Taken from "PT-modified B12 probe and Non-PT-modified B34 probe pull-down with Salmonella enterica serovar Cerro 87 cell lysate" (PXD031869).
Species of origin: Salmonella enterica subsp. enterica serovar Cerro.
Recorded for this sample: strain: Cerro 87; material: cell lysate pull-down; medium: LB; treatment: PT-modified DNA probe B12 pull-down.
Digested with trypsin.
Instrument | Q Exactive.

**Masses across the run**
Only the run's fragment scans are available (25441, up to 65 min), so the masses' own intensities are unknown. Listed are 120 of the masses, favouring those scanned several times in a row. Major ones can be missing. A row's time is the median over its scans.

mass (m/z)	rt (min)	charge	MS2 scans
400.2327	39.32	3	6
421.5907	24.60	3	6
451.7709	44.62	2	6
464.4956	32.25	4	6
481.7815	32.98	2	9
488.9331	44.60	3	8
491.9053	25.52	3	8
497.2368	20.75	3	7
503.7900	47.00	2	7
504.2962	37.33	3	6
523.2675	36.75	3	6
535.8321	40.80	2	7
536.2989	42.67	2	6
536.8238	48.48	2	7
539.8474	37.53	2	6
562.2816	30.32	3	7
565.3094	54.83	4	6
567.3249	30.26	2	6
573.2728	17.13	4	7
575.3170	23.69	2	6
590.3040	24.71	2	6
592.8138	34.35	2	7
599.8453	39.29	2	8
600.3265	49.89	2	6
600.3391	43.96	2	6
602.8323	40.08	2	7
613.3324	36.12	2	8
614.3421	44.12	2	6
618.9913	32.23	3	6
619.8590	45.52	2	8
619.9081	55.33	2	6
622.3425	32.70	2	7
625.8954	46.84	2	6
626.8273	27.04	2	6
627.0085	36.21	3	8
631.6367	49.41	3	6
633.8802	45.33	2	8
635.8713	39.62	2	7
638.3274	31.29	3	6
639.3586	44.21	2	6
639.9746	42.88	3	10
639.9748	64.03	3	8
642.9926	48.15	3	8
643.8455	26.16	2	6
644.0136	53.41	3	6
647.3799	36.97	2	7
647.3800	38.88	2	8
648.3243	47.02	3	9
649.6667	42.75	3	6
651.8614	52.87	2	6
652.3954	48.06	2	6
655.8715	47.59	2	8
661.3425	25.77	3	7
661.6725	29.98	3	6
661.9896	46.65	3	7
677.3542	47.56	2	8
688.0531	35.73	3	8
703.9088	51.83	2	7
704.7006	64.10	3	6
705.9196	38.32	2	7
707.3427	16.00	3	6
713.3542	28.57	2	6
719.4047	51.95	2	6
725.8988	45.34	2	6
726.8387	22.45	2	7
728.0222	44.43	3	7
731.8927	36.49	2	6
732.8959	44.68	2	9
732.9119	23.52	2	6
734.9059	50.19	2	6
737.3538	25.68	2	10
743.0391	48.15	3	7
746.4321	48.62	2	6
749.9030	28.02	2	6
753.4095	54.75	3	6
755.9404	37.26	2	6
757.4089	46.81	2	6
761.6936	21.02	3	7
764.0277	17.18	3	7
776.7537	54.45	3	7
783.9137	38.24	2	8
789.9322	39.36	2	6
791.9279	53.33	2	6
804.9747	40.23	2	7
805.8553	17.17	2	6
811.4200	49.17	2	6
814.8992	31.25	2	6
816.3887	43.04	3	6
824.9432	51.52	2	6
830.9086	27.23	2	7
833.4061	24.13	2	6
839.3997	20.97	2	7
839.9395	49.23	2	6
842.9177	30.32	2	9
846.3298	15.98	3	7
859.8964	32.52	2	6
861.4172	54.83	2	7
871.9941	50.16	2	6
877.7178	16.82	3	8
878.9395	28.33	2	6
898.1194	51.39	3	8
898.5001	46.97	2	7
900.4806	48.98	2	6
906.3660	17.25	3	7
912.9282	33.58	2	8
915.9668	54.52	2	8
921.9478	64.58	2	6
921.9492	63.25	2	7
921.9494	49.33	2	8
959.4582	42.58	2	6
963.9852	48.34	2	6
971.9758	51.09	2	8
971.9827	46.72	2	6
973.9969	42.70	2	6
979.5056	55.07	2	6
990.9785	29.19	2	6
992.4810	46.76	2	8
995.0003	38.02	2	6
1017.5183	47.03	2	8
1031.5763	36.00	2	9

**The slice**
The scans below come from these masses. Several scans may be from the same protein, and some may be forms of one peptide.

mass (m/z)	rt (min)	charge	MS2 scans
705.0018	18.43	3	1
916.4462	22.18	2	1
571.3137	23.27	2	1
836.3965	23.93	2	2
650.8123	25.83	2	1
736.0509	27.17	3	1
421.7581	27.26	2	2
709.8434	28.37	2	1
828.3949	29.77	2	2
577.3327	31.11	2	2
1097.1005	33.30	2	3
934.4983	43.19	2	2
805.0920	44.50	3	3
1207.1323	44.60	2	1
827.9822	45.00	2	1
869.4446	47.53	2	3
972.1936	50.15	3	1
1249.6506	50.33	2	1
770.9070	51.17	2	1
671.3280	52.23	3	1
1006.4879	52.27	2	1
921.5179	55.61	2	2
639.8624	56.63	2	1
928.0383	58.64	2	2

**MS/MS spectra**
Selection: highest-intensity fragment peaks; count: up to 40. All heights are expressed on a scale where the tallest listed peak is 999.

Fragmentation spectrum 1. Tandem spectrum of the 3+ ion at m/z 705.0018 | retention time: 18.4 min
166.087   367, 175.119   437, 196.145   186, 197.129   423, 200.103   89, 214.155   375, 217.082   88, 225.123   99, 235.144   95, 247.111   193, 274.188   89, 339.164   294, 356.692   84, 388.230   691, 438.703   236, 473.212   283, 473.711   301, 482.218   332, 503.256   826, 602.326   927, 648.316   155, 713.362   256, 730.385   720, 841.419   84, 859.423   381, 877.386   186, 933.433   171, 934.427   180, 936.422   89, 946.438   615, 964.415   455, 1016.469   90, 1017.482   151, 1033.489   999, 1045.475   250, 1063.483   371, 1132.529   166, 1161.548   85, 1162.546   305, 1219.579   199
Proposed peptide: QLNATHNDSVSSEQVDNVR (confidence 99%)
From: GTP pyrophosphokinase (relA, A0A2T9QBV4)
Identified fragments: 1033.489 y9, 602.326 y5, 503.256 y4, 730.385 y6, 388.230 y3, 964.415 b9-NH3, 175.119 y1, 859.423 y7, 214.155 a2, 1063.483 b10-NH3, 482.218 b9-H2O^2, 339.164 b3-NH3, 713.362 y6-NH3, 438.703 b8-H2O^2, 1219.579 y11, 877.386 b8-NH3, 648.316 b6-NH3, 225.123 b2-NH3, 1016.469 y9-NH3, 274.188 y2, 936.422 y17^2, 217.082 int(SE), 356.692 y6-H2O^2, 841.419 y7-H2O

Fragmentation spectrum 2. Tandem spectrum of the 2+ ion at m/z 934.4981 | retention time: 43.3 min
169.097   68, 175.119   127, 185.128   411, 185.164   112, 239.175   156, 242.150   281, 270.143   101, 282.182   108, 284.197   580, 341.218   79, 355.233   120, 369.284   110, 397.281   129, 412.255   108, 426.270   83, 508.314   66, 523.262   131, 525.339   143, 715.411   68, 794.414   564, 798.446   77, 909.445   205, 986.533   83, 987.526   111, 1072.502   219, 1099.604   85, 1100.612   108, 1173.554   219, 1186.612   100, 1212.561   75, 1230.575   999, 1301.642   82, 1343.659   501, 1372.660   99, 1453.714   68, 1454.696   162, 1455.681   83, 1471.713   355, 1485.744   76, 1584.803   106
Proposed peptide: LAVIQLGTYDGTIYNAR (confidence 99%)
From: ornithine decarboxylase (speF, A0A2T9QAD2)
Identified fragments: 1230.575 y11, 284.197 b3, 794.414 y7, 1343.659 y12, 185.128 b2, 1471.713 y13, 242.150 int(IQ), 1072.502 y9, 1173.554 y10, 909.445 y8, 1454.696 y13-NH3, 525.339 b5, 523.262 y4, 397.281 b4, 175.119 y1, 355.233 int(IQL), 369.284 a4, 412.255 int(AVIQ), 1584.803 y14, 341.218 int(VIQ), 1212.561 y11-H2O, 1453.714 y13-H2O, 508.314 b5-NH3

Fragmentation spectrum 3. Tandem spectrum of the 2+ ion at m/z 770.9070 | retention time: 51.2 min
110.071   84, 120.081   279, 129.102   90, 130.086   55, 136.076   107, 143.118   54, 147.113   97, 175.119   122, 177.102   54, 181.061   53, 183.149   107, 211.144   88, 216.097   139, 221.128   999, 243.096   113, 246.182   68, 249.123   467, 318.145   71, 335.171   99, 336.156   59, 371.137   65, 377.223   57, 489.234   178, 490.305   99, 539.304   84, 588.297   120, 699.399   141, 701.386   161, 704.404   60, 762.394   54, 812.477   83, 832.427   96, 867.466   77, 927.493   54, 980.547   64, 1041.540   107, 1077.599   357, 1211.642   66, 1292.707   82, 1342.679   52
Proposed peptide: TFSQPLYDVLMVK (confidence 99%)
From: Polysaccharide biosynthesis protein GumN (A6E75_06370, A0A2T9Q8G2)
Identified fragments: 221.128 a2, 249.123 b2, 1077.599 y9, 120.081 immonium F, 489.234 int(PLYD), 701.386 int(PLYDVL), 216.097 int(SQ), 136.076 immonium Y, 183.149 int(PL-CO), 490.305 y4, 147.113 y1, 129.102 y1-H2O, 211.144 int(PL), 539.304 y9^2, 1292.707 y11, 867.466 y7, 318.145 b3-H2O, 246.182 y2, 980.547 y8, 704.404 y6, 336.156 b3, 377.223 y3, 130.086 y1-NH3, 762.394 prec-NH3^2

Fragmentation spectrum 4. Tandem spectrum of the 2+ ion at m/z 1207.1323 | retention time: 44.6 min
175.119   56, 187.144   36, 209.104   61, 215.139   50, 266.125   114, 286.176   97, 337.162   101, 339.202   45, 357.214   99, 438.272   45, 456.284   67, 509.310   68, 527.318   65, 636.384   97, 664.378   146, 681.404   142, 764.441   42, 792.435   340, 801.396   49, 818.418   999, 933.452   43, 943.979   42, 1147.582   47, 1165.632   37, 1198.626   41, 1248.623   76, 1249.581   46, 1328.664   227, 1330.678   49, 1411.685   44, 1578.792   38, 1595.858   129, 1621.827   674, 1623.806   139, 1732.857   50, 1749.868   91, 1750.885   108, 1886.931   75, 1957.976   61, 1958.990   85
Proposed peptide: TLAAVAHQPLYTTLDPLQSMSR (confidence 99%)
From: Metalloprotease TldD (tldD, A0A2T9Q3L6)
Identified fragments: 818.418 y7, 1621.827 y14, 792.435 b8, 664.378 b7, 1595.858 b15, 266.125 int(HQ), 1750.885 y15+i, 337.162 int(AHQ), 357.214 b4, 636.384 a7, 286.176 b3, 1749.868 y15, 1958.990 y17+i, 1248.623 y11, 1886.931 y16, 509.310 b6-H2O, 456.284 b5, 527.318 b6, 209.104 int(AH), 1957.976 y17, 175.119 y1, 215.139 b2, 1732.857 y15-NH3, 801.396 y7-NH3, 1147.582 y10, 438.272 b5-H2O, 339.202 b4-H2O, 1411.685 y12, 933.452 y8, 764.441 a8, 943.979 y16^2, 1198.626 prec-NH3^2, 1165.632 b11, 187.144 a2

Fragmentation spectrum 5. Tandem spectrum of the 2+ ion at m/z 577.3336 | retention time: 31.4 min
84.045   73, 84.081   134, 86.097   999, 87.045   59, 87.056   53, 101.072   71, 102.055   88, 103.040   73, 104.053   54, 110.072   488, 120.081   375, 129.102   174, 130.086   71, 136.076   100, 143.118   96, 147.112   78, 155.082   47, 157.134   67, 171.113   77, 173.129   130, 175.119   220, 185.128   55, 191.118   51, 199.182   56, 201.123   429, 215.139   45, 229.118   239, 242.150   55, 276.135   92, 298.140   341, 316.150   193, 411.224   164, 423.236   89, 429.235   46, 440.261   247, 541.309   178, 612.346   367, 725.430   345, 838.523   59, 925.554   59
Proposed peptide: DLSIIATPPAR (confidence 99%)
From: Transcription-repair-coupling factor (mfd, A0A5Z5MKR2)
Identified fragments: 86.097 immonium L/I, 201.123 a2, 612.346 y6, 725.430 y7, 298.140 b3-H2O, 440.261 y4, 229.118 b2, 175.119 y1, 316.150 b3, 541.309 y5, 411.224 b4-H2O, 423.236 y4-NH3, 157.134 int(IA-CO), 925.554 y9, 185.128 int(IA), 429.235 b4

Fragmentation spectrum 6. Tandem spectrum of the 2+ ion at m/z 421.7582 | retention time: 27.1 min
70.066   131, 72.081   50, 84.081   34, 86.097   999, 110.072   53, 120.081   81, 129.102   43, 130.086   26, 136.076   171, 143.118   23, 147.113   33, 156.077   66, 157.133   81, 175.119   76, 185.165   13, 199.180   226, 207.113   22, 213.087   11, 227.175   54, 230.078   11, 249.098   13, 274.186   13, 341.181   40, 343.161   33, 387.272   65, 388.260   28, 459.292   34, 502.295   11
Proposed peptide: LLNDLVR (confidence 75%)
From: Molecular chaperone (yegD, A0A2T9Q5R8), if the peptide is right
Identified fragments: 86.097 immonium L/I, 199.180 a2, 175.119 y1, 387.272 y3, 227.175 b2, 72.081 immonium V, 343.161 int(LND), 274.186 y2, 230.078 int(ND), 502.295 y4

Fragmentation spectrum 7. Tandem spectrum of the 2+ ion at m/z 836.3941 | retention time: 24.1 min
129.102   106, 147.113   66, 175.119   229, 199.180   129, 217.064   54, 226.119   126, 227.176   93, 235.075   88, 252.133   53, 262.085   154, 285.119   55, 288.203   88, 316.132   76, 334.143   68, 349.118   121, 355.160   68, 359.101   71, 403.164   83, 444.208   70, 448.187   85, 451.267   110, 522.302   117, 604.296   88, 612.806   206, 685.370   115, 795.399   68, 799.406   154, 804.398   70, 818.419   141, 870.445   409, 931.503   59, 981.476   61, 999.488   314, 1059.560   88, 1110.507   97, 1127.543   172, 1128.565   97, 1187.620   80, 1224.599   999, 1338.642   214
Proposed peptide: VSM[+15.9949]NPQEANYAYLR (confidence 99%)
From: ornithine decarboxylase (speF, A0A2T9QAD2)
Identified fragments: 1224.599 y10, 870.445 y7, 999.488 y8, 175.119 y1, 1338.642 y11, 612.806 y10^2, 1127.543 y9, 799.406 y6, 262.085 int(M[+15.9949]N), 226.119 int(PQ), 349.118 int(SM[+15.9949]N), 522.302 y4, 685.370 y5, 451.267 y3, 604.296 y10-NH3^2, 288.203 y2, 235.075 int(SM[+15.9949]), 448.187 b4, 316.132 b3-H2O, 804.398 prec-CH4SO^2, 334.143 b3, 355.160 int(PQE), 981.476 y8-H2O, 217.064 int(SM[+15.9949]-H2O)
Apparently also in the isolation window: EM[+15.9949]AHQQIGMEVLNR, 2+, precursor 836.40. Ions: 818.419 y7, 931.503 y8, 1059.560 y9, 1187.620 y10

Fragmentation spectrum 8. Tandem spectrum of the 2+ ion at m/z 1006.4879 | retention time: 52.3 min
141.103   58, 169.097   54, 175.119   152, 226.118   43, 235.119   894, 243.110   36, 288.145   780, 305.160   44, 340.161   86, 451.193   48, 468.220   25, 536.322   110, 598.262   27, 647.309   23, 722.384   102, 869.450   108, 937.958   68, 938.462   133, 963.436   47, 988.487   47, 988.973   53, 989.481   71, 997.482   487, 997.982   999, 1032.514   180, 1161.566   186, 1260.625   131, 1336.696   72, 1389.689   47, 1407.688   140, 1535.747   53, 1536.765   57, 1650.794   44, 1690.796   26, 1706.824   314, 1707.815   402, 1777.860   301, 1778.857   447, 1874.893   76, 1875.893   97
Proposed peptide: HPAGNQFVEYFGETLFR (confidence 99%)
From: ornithine decarboxylase (speF, A0A2T9QAD2)
Identified fragments: 997.982 prec-NH3^2, 235.119 b2, 288.145 b3-H2O, 997.482 prec-H2O^2, 1778.857 y15+i, 1707.815 y14+i, 1706.824 y14, 1777.860 y15, 1161.566 y9, 1032.514 y8, 175.119 y1, 1407.688 y11, 938.462 y16^2+i, 1260.625 y10, 536.322 y4, 869.450 y7, 722.384 y6, 1875.893 y16+i, 340.161 int(PAGN), 1874.893 y16, 937.958 y16^2, 141.103 int(PA-CO), 169.097 int(PA), 1535.747 y12, 963.436 b9-NH3, 1389.689 y11-H2O, 305.160 y2-NH3, 226.118 int(PAG), 243.110 int(NQ), 1690.796 b15, 468.220 int(PAGNQ)

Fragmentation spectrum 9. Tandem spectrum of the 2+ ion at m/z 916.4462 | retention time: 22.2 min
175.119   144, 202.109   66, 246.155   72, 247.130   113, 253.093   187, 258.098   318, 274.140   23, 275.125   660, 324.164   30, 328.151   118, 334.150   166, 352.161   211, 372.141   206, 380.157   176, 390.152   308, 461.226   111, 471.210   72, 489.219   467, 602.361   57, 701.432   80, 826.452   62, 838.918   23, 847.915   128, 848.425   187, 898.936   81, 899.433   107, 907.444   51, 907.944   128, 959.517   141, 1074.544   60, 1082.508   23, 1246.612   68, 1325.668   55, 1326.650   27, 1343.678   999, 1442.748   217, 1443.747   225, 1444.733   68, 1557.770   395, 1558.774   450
Proposed peptide: HHDVPATDEETQALLR (confidence 99%)
From: Molecular chaperone (yegD, A0A2T9Q5R8)
Identified fragments: 1343.678 y12, 275.125 b2, 489.219 b4, 1558.774 y14+i, 1557.770 y14, 390.152 b3, 1443.747 y13+i, 1442.748 y13, 352.161 int(HDV), 372.141 b3-H2O, 253.093 int(HD), 175.119 y1, 959.517 y8, 847.915 y15^2, 907.944 prec-NH3^2, 247.130 a2, 461.226 a4, 701.432 y6, 471.210 b4-H2O, 1246.612 y11, 1074.544 y9, 1325.668 y12-H2O, 907.444 prec-H2O^2, 1326.650 y12-NH3, 838.918 y15-H2O^2

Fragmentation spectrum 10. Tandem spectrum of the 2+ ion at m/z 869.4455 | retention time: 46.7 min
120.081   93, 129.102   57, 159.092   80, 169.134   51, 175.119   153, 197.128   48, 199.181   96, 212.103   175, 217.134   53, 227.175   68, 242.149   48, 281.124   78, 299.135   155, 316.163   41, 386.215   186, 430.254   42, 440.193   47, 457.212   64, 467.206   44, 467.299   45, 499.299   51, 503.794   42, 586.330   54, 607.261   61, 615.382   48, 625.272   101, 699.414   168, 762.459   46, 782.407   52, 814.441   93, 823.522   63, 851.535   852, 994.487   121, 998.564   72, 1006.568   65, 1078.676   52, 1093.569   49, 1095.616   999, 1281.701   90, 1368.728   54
Proposed peptide: GTPNSWPAIDLSLPGGR (confidence 99%)
From: Polysaccharide biosynthesis protein GumN (A6E75_06370, A0A2T9Q8G2)
Identified fragments: 1095.616 y11, 386.215 y4, 212.103 int(PN), 699.414 y7, 299.135 int(PNS), 175.119 y1, 625.272 b6-H2O, 814.441 y8, 1281.701 y12, 159.092 immonium W, 281.124 int(PNS-H2O), 998.564 y10, 586.330 y6, 1368.728 y13, 499.299 y5

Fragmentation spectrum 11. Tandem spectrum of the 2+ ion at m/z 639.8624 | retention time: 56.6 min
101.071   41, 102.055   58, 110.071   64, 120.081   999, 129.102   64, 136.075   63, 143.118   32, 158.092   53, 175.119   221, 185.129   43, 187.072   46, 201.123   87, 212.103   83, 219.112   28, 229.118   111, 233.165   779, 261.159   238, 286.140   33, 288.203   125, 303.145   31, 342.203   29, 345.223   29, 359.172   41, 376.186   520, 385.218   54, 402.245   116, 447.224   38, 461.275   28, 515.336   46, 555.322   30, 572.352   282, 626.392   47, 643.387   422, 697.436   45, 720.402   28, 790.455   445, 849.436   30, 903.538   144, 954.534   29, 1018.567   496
Proposed peptide: FIDLFAGIGGIR (confidence 95%); alternatively FIDLFAGIGGLR (confidence 5%)
The I/L forms fit the peaks equally well.
From: Cytosine-specific methyltransferase (A6E75_18650, A0A2T9Q6A3)
Identified fragments (best match): 120.081 immonium F, 233.165 a2, 376.186 b3, 1018.567 y10, 790.455 y8, 643.387 y7, 572.352 y6, 261.159 b2, 175.119 y1, 903.538 y9, 288.203 y2, 402.245 y4, 229.118 int(ID), 201.123 int(ID-CO), 385.218 y4-NH3, 158.092 y1-NH3, 447.224 int(DLFA), 555.322 y6-NH3, 345.223 y3, 342.203 int(IDL), 219.112 int(FA)

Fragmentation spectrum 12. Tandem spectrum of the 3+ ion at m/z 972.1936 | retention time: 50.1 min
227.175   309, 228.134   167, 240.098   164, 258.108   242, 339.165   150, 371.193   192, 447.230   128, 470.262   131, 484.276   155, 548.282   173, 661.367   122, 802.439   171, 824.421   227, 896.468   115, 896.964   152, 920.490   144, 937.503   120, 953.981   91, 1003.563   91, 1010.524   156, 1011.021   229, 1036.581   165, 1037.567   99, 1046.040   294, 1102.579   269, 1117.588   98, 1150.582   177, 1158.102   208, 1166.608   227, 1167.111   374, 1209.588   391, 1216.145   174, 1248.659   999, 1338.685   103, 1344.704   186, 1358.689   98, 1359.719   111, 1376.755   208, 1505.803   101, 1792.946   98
Proposed peptide: ILEQVQLALDSAQEKPDVIYLTGGSAR (confidence 99%)
From: Molecular chaperone (yegD, A0A2T9Q5R8)
Identified fragments: 1248.659 y12, 1167.111 y22^2+i, 227.175 b2, 1046.040 y20^2, 1102.579 y21^2, 258.108 int(EQ), 1011.021 y19^2+i, 1166.608 y22^2, 824.421 y8, 1376.755 y13, 1158.102 y22-NH3^2, 371.193 int(LEQ), 1344.704 y25^2, 1216.145 y23^2, 548.282 y6, 228.134 int(QV), 1036.581 y10, 240.098 int(EQ-H2O), 1010.524 y19^2, 484.276 b4, 896.964 y17^2+i, 920.490 y9-NH3, 470.262 int(LEQV), 447.230 y5, 661.367 y7, 937.503 y9, 896.468 y17^2, 1359.719 y13-NH3, 1505.803 y14, 1037.567 b19-NH3^2, 953.981 y18^2

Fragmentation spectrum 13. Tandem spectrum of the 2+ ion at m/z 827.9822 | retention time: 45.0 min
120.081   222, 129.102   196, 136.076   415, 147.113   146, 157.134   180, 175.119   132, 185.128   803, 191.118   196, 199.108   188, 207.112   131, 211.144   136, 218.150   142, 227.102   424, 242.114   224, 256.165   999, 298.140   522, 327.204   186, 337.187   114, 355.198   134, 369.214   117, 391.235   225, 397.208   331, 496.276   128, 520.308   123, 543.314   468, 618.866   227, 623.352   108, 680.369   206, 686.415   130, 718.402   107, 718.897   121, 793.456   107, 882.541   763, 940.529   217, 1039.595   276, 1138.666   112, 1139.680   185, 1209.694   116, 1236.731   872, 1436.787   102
Proposed peptide: LAAYPGSLPVNLAQLK (confidence 90%)
From: Hydrolase (A6E75_22020, A0A2T9Q9Y8)
Identified fragments: 256.165 b3, 1236.731 y12, 185.128 b2, 882.541 y8, 136.076 immonium Y, 618.866 y12^2, 242.114 int(PGS), 129.102 y1-H2O, 327.204 int(VNL), 1139.680 y11, 157.134 a2, 147.113 y1, 211.144 int(LP), 355.198 int(PGSL), 686.415 y6, 623.352 int(PVNLAQ)

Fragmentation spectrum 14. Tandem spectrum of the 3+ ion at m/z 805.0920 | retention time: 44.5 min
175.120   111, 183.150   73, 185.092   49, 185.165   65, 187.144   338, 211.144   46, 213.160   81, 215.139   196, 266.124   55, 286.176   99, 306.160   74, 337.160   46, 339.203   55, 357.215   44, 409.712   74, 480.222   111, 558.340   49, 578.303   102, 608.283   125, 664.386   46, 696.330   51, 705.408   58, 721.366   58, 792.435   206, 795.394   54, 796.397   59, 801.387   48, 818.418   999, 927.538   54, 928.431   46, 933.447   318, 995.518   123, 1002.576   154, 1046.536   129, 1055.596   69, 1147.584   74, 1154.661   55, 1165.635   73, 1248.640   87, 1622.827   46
The same neutral mass as scan 4, at another charge and at about the same time. The peaks in common include that scan's b7, b8, b11, y1, y7, y8, y10 and y11.
Proposed peptide: TLAAVAHQPLYTTLDPLQSMSR (confidence 99%)
From: Metalloprotease TldD (tldD, A0A2T9Q3L6)
Identified fragments: 818.418 y7, 187.144 a2, 933.447 y8, 792.435 b8, 215.139 b2, 1002.576 b10, 1046.536 y9, 608.283 y5, 480.222 y4, 175.120 y1, 286.176 b3, 1248.640 y11, 1147.584 y10, 409.712 y7^2, 183.150 int(PL-CO), 1165.635 b11, 721.366 y6, 266.124 int(HQ), 339.203 b4-H2O, 801.387 y7-NH3, 211.144 int(PL), 337.160 int(AHQ), 664.386 b7, 357.215 b4

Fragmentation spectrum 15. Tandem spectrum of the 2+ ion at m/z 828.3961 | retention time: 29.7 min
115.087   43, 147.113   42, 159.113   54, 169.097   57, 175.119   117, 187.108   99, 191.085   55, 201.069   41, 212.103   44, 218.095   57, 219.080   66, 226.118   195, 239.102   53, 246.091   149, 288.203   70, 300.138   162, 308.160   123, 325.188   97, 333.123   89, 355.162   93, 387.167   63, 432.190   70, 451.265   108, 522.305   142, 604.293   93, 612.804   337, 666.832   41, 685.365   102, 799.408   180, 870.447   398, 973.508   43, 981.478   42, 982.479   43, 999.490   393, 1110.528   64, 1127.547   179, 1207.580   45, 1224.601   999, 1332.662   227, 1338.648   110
Compared with scan 7, the neutral mass is about 16.00 Da lighter. Recurring here: that scan's y5, y6, y7, y8, y9, y10, y10^2 and y11. Shifted by that mass: that scan's b4 to 432.190.
Proposed peptide: VSMNPQEANYAYLR (confidence 99%)
From: ornithine decarboxylase (speF, A0A2T9QAD2)
Identified fragments: 1224.601 y10, 870.447 y7, 999.490 y8, 612.804 y10^2, 226.118 int(PQ), 799.408 y6, 1127.547 y9, 300.138 b3-H2O, 246.091 int(MN), 522.305 y4, 175.119 y1, 1338.648 y11, 451.265 y3, 685.365 y5, 187.108 b2, 604.293 y10-NH3^2, 355.162 int(PQE), 333.123 int(SMN), 432.190 b4, 288.203 y2, 219.080 int(SM), 1110.528 y9-NH3, 169.097 b2-H2O, 218.095 int(MN-CO), 191.085 int(SM-CO), 159.113 a2, 1207.580 y10-NH3, 212.103 int(NP), 982.479 y8-H2O+i, 981.478 y8-H2O, 201.069 int(SM-H2O)

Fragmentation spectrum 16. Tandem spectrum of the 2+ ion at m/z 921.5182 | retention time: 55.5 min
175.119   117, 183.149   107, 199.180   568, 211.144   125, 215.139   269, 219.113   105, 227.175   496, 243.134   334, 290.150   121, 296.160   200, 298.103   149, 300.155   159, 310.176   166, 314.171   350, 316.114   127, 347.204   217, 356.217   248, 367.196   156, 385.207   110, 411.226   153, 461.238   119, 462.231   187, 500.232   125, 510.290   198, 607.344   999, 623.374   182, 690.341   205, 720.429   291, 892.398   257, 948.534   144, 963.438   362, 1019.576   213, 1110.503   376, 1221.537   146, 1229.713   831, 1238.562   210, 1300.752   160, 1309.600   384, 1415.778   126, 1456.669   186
Proposed peptide: LLEADAPLAEVLPSIYK (confidence 99%)
From: ornithine decarboxylase (speF, A0A2T9QAD2)
Identified fragments: 607.344 y5, 1229.713 y11, 199.180 a2, 227.175 b2, 720.429 y6, 356.217 b3, 1019.576 y9, 510.290 y4, 623.374 int(PLAEVL), 310.176 y2, 1300.752 y12, 300.155 int(AEV), 411.226 int(PLAE), 298.103 int(EAD-H2O), 948.534 y8, 316.114 int(EAD), 1415.778 y13, 211.144 int(PL), 461.238 int(PSIY), 183.149 int(PL-CO)
Apparently also in the isolation window: ELAAFAQFASDLDDATR, 2+, precursor 920.94. Ions: 175.119 y1, 243.134 b2, 314.171 b3, 347.204 y3, 385.207 b4, 462.231 y4, 690.341 y6, 892.398 y8, 963.438 y9, 1110.503 y10, 1238.562 y11, 1309.600 y12, 1456.669 y13

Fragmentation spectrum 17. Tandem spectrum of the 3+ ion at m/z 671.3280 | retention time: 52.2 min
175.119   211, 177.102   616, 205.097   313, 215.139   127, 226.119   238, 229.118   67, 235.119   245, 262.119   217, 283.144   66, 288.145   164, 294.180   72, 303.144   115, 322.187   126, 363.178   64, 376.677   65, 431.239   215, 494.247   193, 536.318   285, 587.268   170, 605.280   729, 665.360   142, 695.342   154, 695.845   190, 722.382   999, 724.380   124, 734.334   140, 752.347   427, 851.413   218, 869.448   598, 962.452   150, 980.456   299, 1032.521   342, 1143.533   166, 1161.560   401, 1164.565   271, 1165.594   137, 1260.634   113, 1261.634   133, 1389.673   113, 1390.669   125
The same neutral mass as scan 8, in a different charge state and at about the same time. Recurring here: that scan's b2, y1, y4, y6, y7, y8, y9 and y10.
Proposed peptide: HPAGNQFVEYFGETLFR (confidence 99%)
From: ornithine decarboxylase (speF, A0A2T9QAD2)
Identified fragments: 722.382 y6, 605.280 b6, 177.102 int(FG-CO), 869.448 y7, 752.347 b7, 1161.560 y9, 1032.521 y8, 205.097 int(FG), 980.456 b9, 536.318 y4, 235.119 b2, 226.119 int(PAG), 851.413 b8, 175.119 y1, 695.845 y11-NH3^2, 587.268 b6-H2O, 1143.533 b10, 288.145 b3-H2O, 695.342 y11-H2O^2, 962.452 b9-H2O, 665.360 y5, 734.334 b7-H2O, 1261.634 y10+i, 215.139 int(TL), 322.187 y2, 1390.669 y11-NH3, 303.144 b6^2, 1260.634 y10, 1389.673 y11-H2O, 229.118 int(VE), 376.677 b7^2, 363.178 b4

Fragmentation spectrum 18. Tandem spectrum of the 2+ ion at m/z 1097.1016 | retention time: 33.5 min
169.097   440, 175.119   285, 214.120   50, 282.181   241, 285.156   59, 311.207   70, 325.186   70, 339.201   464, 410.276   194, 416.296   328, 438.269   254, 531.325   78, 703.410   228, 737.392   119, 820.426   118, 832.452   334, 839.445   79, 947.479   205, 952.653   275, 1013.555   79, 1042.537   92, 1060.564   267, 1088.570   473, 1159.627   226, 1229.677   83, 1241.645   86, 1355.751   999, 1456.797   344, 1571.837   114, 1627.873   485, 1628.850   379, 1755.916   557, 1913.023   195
Proposed peptide: not identified

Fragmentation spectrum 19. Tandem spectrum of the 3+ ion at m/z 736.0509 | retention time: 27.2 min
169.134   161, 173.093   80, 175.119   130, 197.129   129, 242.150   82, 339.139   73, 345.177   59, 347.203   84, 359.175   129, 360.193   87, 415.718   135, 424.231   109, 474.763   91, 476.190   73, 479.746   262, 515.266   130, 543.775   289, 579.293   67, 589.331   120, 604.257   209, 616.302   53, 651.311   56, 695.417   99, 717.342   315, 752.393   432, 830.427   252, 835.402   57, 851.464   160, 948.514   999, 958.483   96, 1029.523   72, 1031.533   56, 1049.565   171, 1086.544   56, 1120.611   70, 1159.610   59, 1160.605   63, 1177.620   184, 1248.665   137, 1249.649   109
Proposed peptide: SNHHGALIQAGATPVYLEATR (confidence 50%); alternatively SNHHGALLQAGATPVYLETAR (confidence 40%)
More than one peptide fits the precursor and some of the fragments.
Identified fragments (best match): 948.514 y8, 752.393 y6, 717.342 b7, 543.775 b11^2, 479.746 b9^2, 830.427 b8, 604.257 b6, 1177.620 y11, 1049.565 y9, 169.134 int(PV-CO), 851.464 y7, 1248.665 y12, 415.718 b8^2, 175.119 y1, 515.266 b10^2, 197.129 int(PV), 359.175 b7^2, 589.331 y5, 958.483 b9, 474.763 y8^2, 360.193 int(PVY), 347.203 y3, 242.150 int(IQ), 173.093 int(AT), 339.139 b3, 1029.523 b10, 579.293 b12^2, 1160.605 y11-NH3, 1159.610 y11-H2O, 1086.544 b11

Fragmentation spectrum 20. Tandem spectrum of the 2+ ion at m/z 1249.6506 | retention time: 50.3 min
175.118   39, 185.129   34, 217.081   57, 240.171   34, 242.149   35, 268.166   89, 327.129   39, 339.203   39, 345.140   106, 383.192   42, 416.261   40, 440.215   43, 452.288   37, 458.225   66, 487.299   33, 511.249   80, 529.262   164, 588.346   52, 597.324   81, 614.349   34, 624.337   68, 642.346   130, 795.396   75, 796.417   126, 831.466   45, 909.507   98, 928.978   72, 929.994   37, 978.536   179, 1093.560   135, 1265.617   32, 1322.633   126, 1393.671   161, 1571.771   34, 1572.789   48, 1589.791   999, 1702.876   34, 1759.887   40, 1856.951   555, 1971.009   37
Proposed peptide: ALSEQLPGIPVAGGDDFGSVTAGLAR (confidence 99%)
From: Molecular chaperone (yegD, A0A2T9Q5R8)
Identified fragments: 1589.791 y17, 1856.951 y20, 978.536 y10, 529.262 b5, 1393.671 y15, 1093.560 y11, 642.346 b6, 796.417 b8, 1322.633 y14, 345.140 int(SEQ), 909.507 b9, 268.166 int(LPG), 511.249 b5-H2O, 795.396 y17^2, 928.978 y20^2, 624.337 b6-H2O, 458.225 int(LSEQ), 217.081 int(SE), 588.346 y6, 831.466 y9, 383.192 b4-H2O, 416.261 y4, 1759.887 y19, 339.203 int(QLP), 175.118 y1, 327.129 int(SEQ-H2O), 242.149 int(QL), 1702.876 y18, 614.349 a6, 1571.771 y17-H2O, 185.129 b2, 487.299 y5, 1265.617 y13

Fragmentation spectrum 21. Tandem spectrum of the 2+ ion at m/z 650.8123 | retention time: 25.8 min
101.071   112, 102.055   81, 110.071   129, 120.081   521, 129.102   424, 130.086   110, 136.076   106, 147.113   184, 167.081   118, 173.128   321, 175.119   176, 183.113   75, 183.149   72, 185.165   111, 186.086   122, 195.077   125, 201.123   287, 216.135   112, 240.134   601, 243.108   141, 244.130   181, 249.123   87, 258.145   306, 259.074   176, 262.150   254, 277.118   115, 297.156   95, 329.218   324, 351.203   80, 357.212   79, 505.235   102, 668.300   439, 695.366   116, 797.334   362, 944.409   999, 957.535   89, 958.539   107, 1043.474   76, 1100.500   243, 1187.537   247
Proposed peptide: ISGVFEYNESR (confidence 99%)
From: ornithine decarboxylase (speF, A0A2T9QAD2)
Identified fragments: 944.409 y7, 240.134 b3-H2O, 120.081 immonium F, 668.300 y5, 797.334 y6, 329.218 a4, 173.128 a2, 258.145 b3, 201.123 b2, 262.150 y2, 1187.537 y10, 1100.500 y9, 244.130 int(SGV), 175.119 y1, 277.118 int(FE), 136.076 immonium Y, 505.235 y4, 249.123 int(FE-CO), 102.055 immonium E, 357.212 b4, 1043.474 y8, 183.113 b2-H2O

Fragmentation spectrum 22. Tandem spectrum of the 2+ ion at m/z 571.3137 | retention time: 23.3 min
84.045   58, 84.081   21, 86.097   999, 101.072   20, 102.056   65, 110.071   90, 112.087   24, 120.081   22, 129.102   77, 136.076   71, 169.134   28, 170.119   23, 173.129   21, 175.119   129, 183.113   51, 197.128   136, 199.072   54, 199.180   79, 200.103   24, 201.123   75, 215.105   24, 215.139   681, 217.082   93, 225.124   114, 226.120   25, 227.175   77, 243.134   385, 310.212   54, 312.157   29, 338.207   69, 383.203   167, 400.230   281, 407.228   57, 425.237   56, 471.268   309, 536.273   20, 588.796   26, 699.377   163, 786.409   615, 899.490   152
Proposed peptide: ELISEVAPQR (confidence 99%)
From: ornithine decarboxylase (speF, A0A2T9QAD2)
Identified fragments: 86.097 immonium L/I, 215.139 a2, 786.409 y7, 243.134 b2, 471.268 y4, 400.230 y3, 383.203 y3-NH3, 699.377 y6, 899.490 y8, 175.119 y1, 225.124 b2-H2O, 217.082 int(SE), 199.180 int(LI-CO), 227.175 int(LI), 201.123 int(IS), 338.207 b3-H2O, 102.056 a1, 84.045 immonium E-H2O, 425.237 b4-H2O, 199.072 int(SE-H2O), 183.113 int(IS-H2O), 226.120 int(PQ), 112.087 immonium R-NH3, 173.129 int(IS-CO), 101.072 immonium Q

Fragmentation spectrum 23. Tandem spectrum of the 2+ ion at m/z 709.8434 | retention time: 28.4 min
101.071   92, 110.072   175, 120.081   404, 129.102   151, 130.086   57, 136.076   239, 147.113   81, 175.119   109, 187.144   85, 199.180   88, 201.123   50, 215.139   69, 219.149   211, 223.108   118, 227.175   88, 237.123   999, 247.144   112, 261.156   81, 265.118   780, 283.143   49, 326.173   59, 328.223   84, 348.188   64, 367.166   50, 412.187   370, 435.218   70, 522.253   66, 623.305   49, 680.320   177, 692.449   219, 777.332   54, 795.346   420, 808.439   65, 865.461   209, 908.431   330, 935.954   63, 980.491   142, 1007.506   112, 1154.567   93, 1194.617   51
Proposed peptide: TYFVLN[+0.9840]GTSSSNK (confidence 99%)
From: ornithine decarboxylase (speF, A0A2T9QAD2)
Identified fragments: 237.123 a2, 265.118 b2, 795.346 y8, 120.081 immonium F, 412.187 b3, 908.431 y9, 136.076 immonium Y, 219.149 int(FV-CO), 680.320 y7, 129.102 y1-H2O, 247.144 int(FV), 1007.506 y10, 1154.567 y11, 147.113 y1, 261.156 y2, 435.218 y4, 522.253 y5, 348.188 y3, 130.086 y1-NH3, 777.332 y8-H2O, 623.305 y6

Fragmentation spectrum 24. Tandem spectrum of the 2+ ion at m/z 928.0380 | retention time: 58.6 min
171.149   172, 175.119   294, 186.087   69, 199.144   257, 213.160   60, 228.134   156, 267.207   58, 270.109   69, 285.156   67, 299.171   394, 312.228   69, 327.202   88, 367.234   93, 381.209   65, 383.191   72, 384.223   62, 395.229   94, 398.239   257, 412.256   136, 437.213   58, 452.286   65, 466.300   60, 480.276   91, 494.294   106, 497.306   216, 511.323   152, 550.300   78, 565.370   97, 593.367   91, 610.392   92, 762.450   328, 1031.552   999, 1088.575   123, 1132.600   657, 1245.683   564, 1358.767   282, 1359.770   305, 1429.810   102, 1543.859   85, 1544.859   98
Proposed peptide: VVLNALLTPGDLVLFDR (confidence 99%)
From: ornithine decarboxylase (speF, A0A2T9QAD2)
Identified fragments: 1031.552 y9, 1132.600 y10, 1245.683 y11, 299.171 int(LNA), 762.450 y6, 1359.770 y12+i, 175.119 y1, 1358.767 y12, 199.144 b2, 398.239 int(VLNA), 497.306 b5, 171.149 a2, 228.134 int(LN), 412.256 int(LNAL), 1429.810 y13, 1544.859 y14+i, 610.392 b6, 593.367 b6-NH3, 327.202 int(VLN), 1543.859 y14, 550.300 y4, 383.191 int(PGDL), 186.087 int(NA), 312.228 b3, 270.109 int(PGD), 213.160 int(VL), 437.213 y3

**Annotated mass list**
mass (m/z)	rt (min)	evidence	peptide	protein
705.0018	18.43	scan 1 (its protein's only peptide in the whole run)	QLNATHNDSVSSEQVDNVR	relA (rests on one peptide)
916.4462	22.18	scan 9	HHDVPATDEETQALLR	yegD
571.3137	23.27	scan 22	ELISEVAPQR	speF
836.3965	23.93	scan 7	VSM[+15.9949]NPQEANYAYLR	speF
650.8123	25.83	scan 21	ISGVFEYNESR	speF
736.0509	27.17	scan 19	SNHHGALIQAGATPVYLEATR (only a guess)	-
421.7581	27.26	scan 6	LLNDLVR (uncertain)	yegD, if the peptide is right
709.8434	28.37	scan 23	TYFVLN[+0.9840]GTSSSNK	speF
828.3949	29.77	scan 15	VSMNPQEANYAYLR	speF
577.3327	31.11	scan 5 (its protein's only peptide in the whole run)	DLSIIATPPAR	mfd (rests on one peptide)
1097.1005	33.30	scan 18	not assigned	-
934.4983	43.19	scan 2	LAVIQLGTYDGTIYNAR	speF
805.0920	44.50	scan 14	TLAAVAHQPLYTTLDPLQSMSR	tldD
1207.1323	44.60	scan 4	TLAAVAHQPLYTTLDPLQSMSR	tldD
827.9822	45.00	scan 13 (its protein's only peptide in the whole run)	LAAYPGSLPVNLAQLK	Hydrolase (A0A2T9Q9Y8) (rests on one peptide)
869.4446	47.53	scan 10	GTPNSWPAIDLSLPGGR	Polysaccharide biosynthesis protein GumN (A0A2T9Q8G2)
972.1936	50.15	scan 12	ILEQVQLALDSAQEKPDVIYLTGGSAR	yegD
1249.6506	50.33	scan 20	ALSEQLPGIPVAGGDDFGSVTAGLAR	yegD
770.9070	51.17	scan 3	TFSQPLYDVLMVK	Polysaccharide biosynthesis protein GumN (A0A2T9Q8G2)
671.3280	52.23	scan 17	HPAGNQFVEYFGETLFR	speF
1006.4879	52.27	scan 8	HPAGNQFVEYFGETLFR	speF
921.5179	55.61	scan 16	LLEADAPLAEVLPSIYK	speF
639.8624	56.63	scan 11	FIDLFAGIGGIR	Cytosine-specific methyltransferase (A0A2T9Q6A3)
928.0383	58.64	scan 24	VVLNALLTPGDLVLFDR	speF

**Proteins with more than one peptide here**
- Scans 2, 7, 8, 15, 16, 17, 21, 22, 23 and 24: 8 peptides of ornithine decarboxylase (speF, A0A2T9QAD2). These scans cover residues 78-88, 140-156, 192-221, 267-276, 285-301, 565-581 and 624-637 of its 732 residues.
- Scans 3 and 10: 2 peptides of Polysaccharide biosynthesis protein GumN (A6E75_06370, A0A2T9Q8G2). These scans cover residues 16-32 and 215-227 of its 264 residues.
- Scans 9, 12 and 20: 3 peptides of Molecular chaperone (yegD, A0A2T9Q5R8). These scans cover residues 53-68, 385-411 and 418-443 of its 450 residues. Scan 6 may belong here too.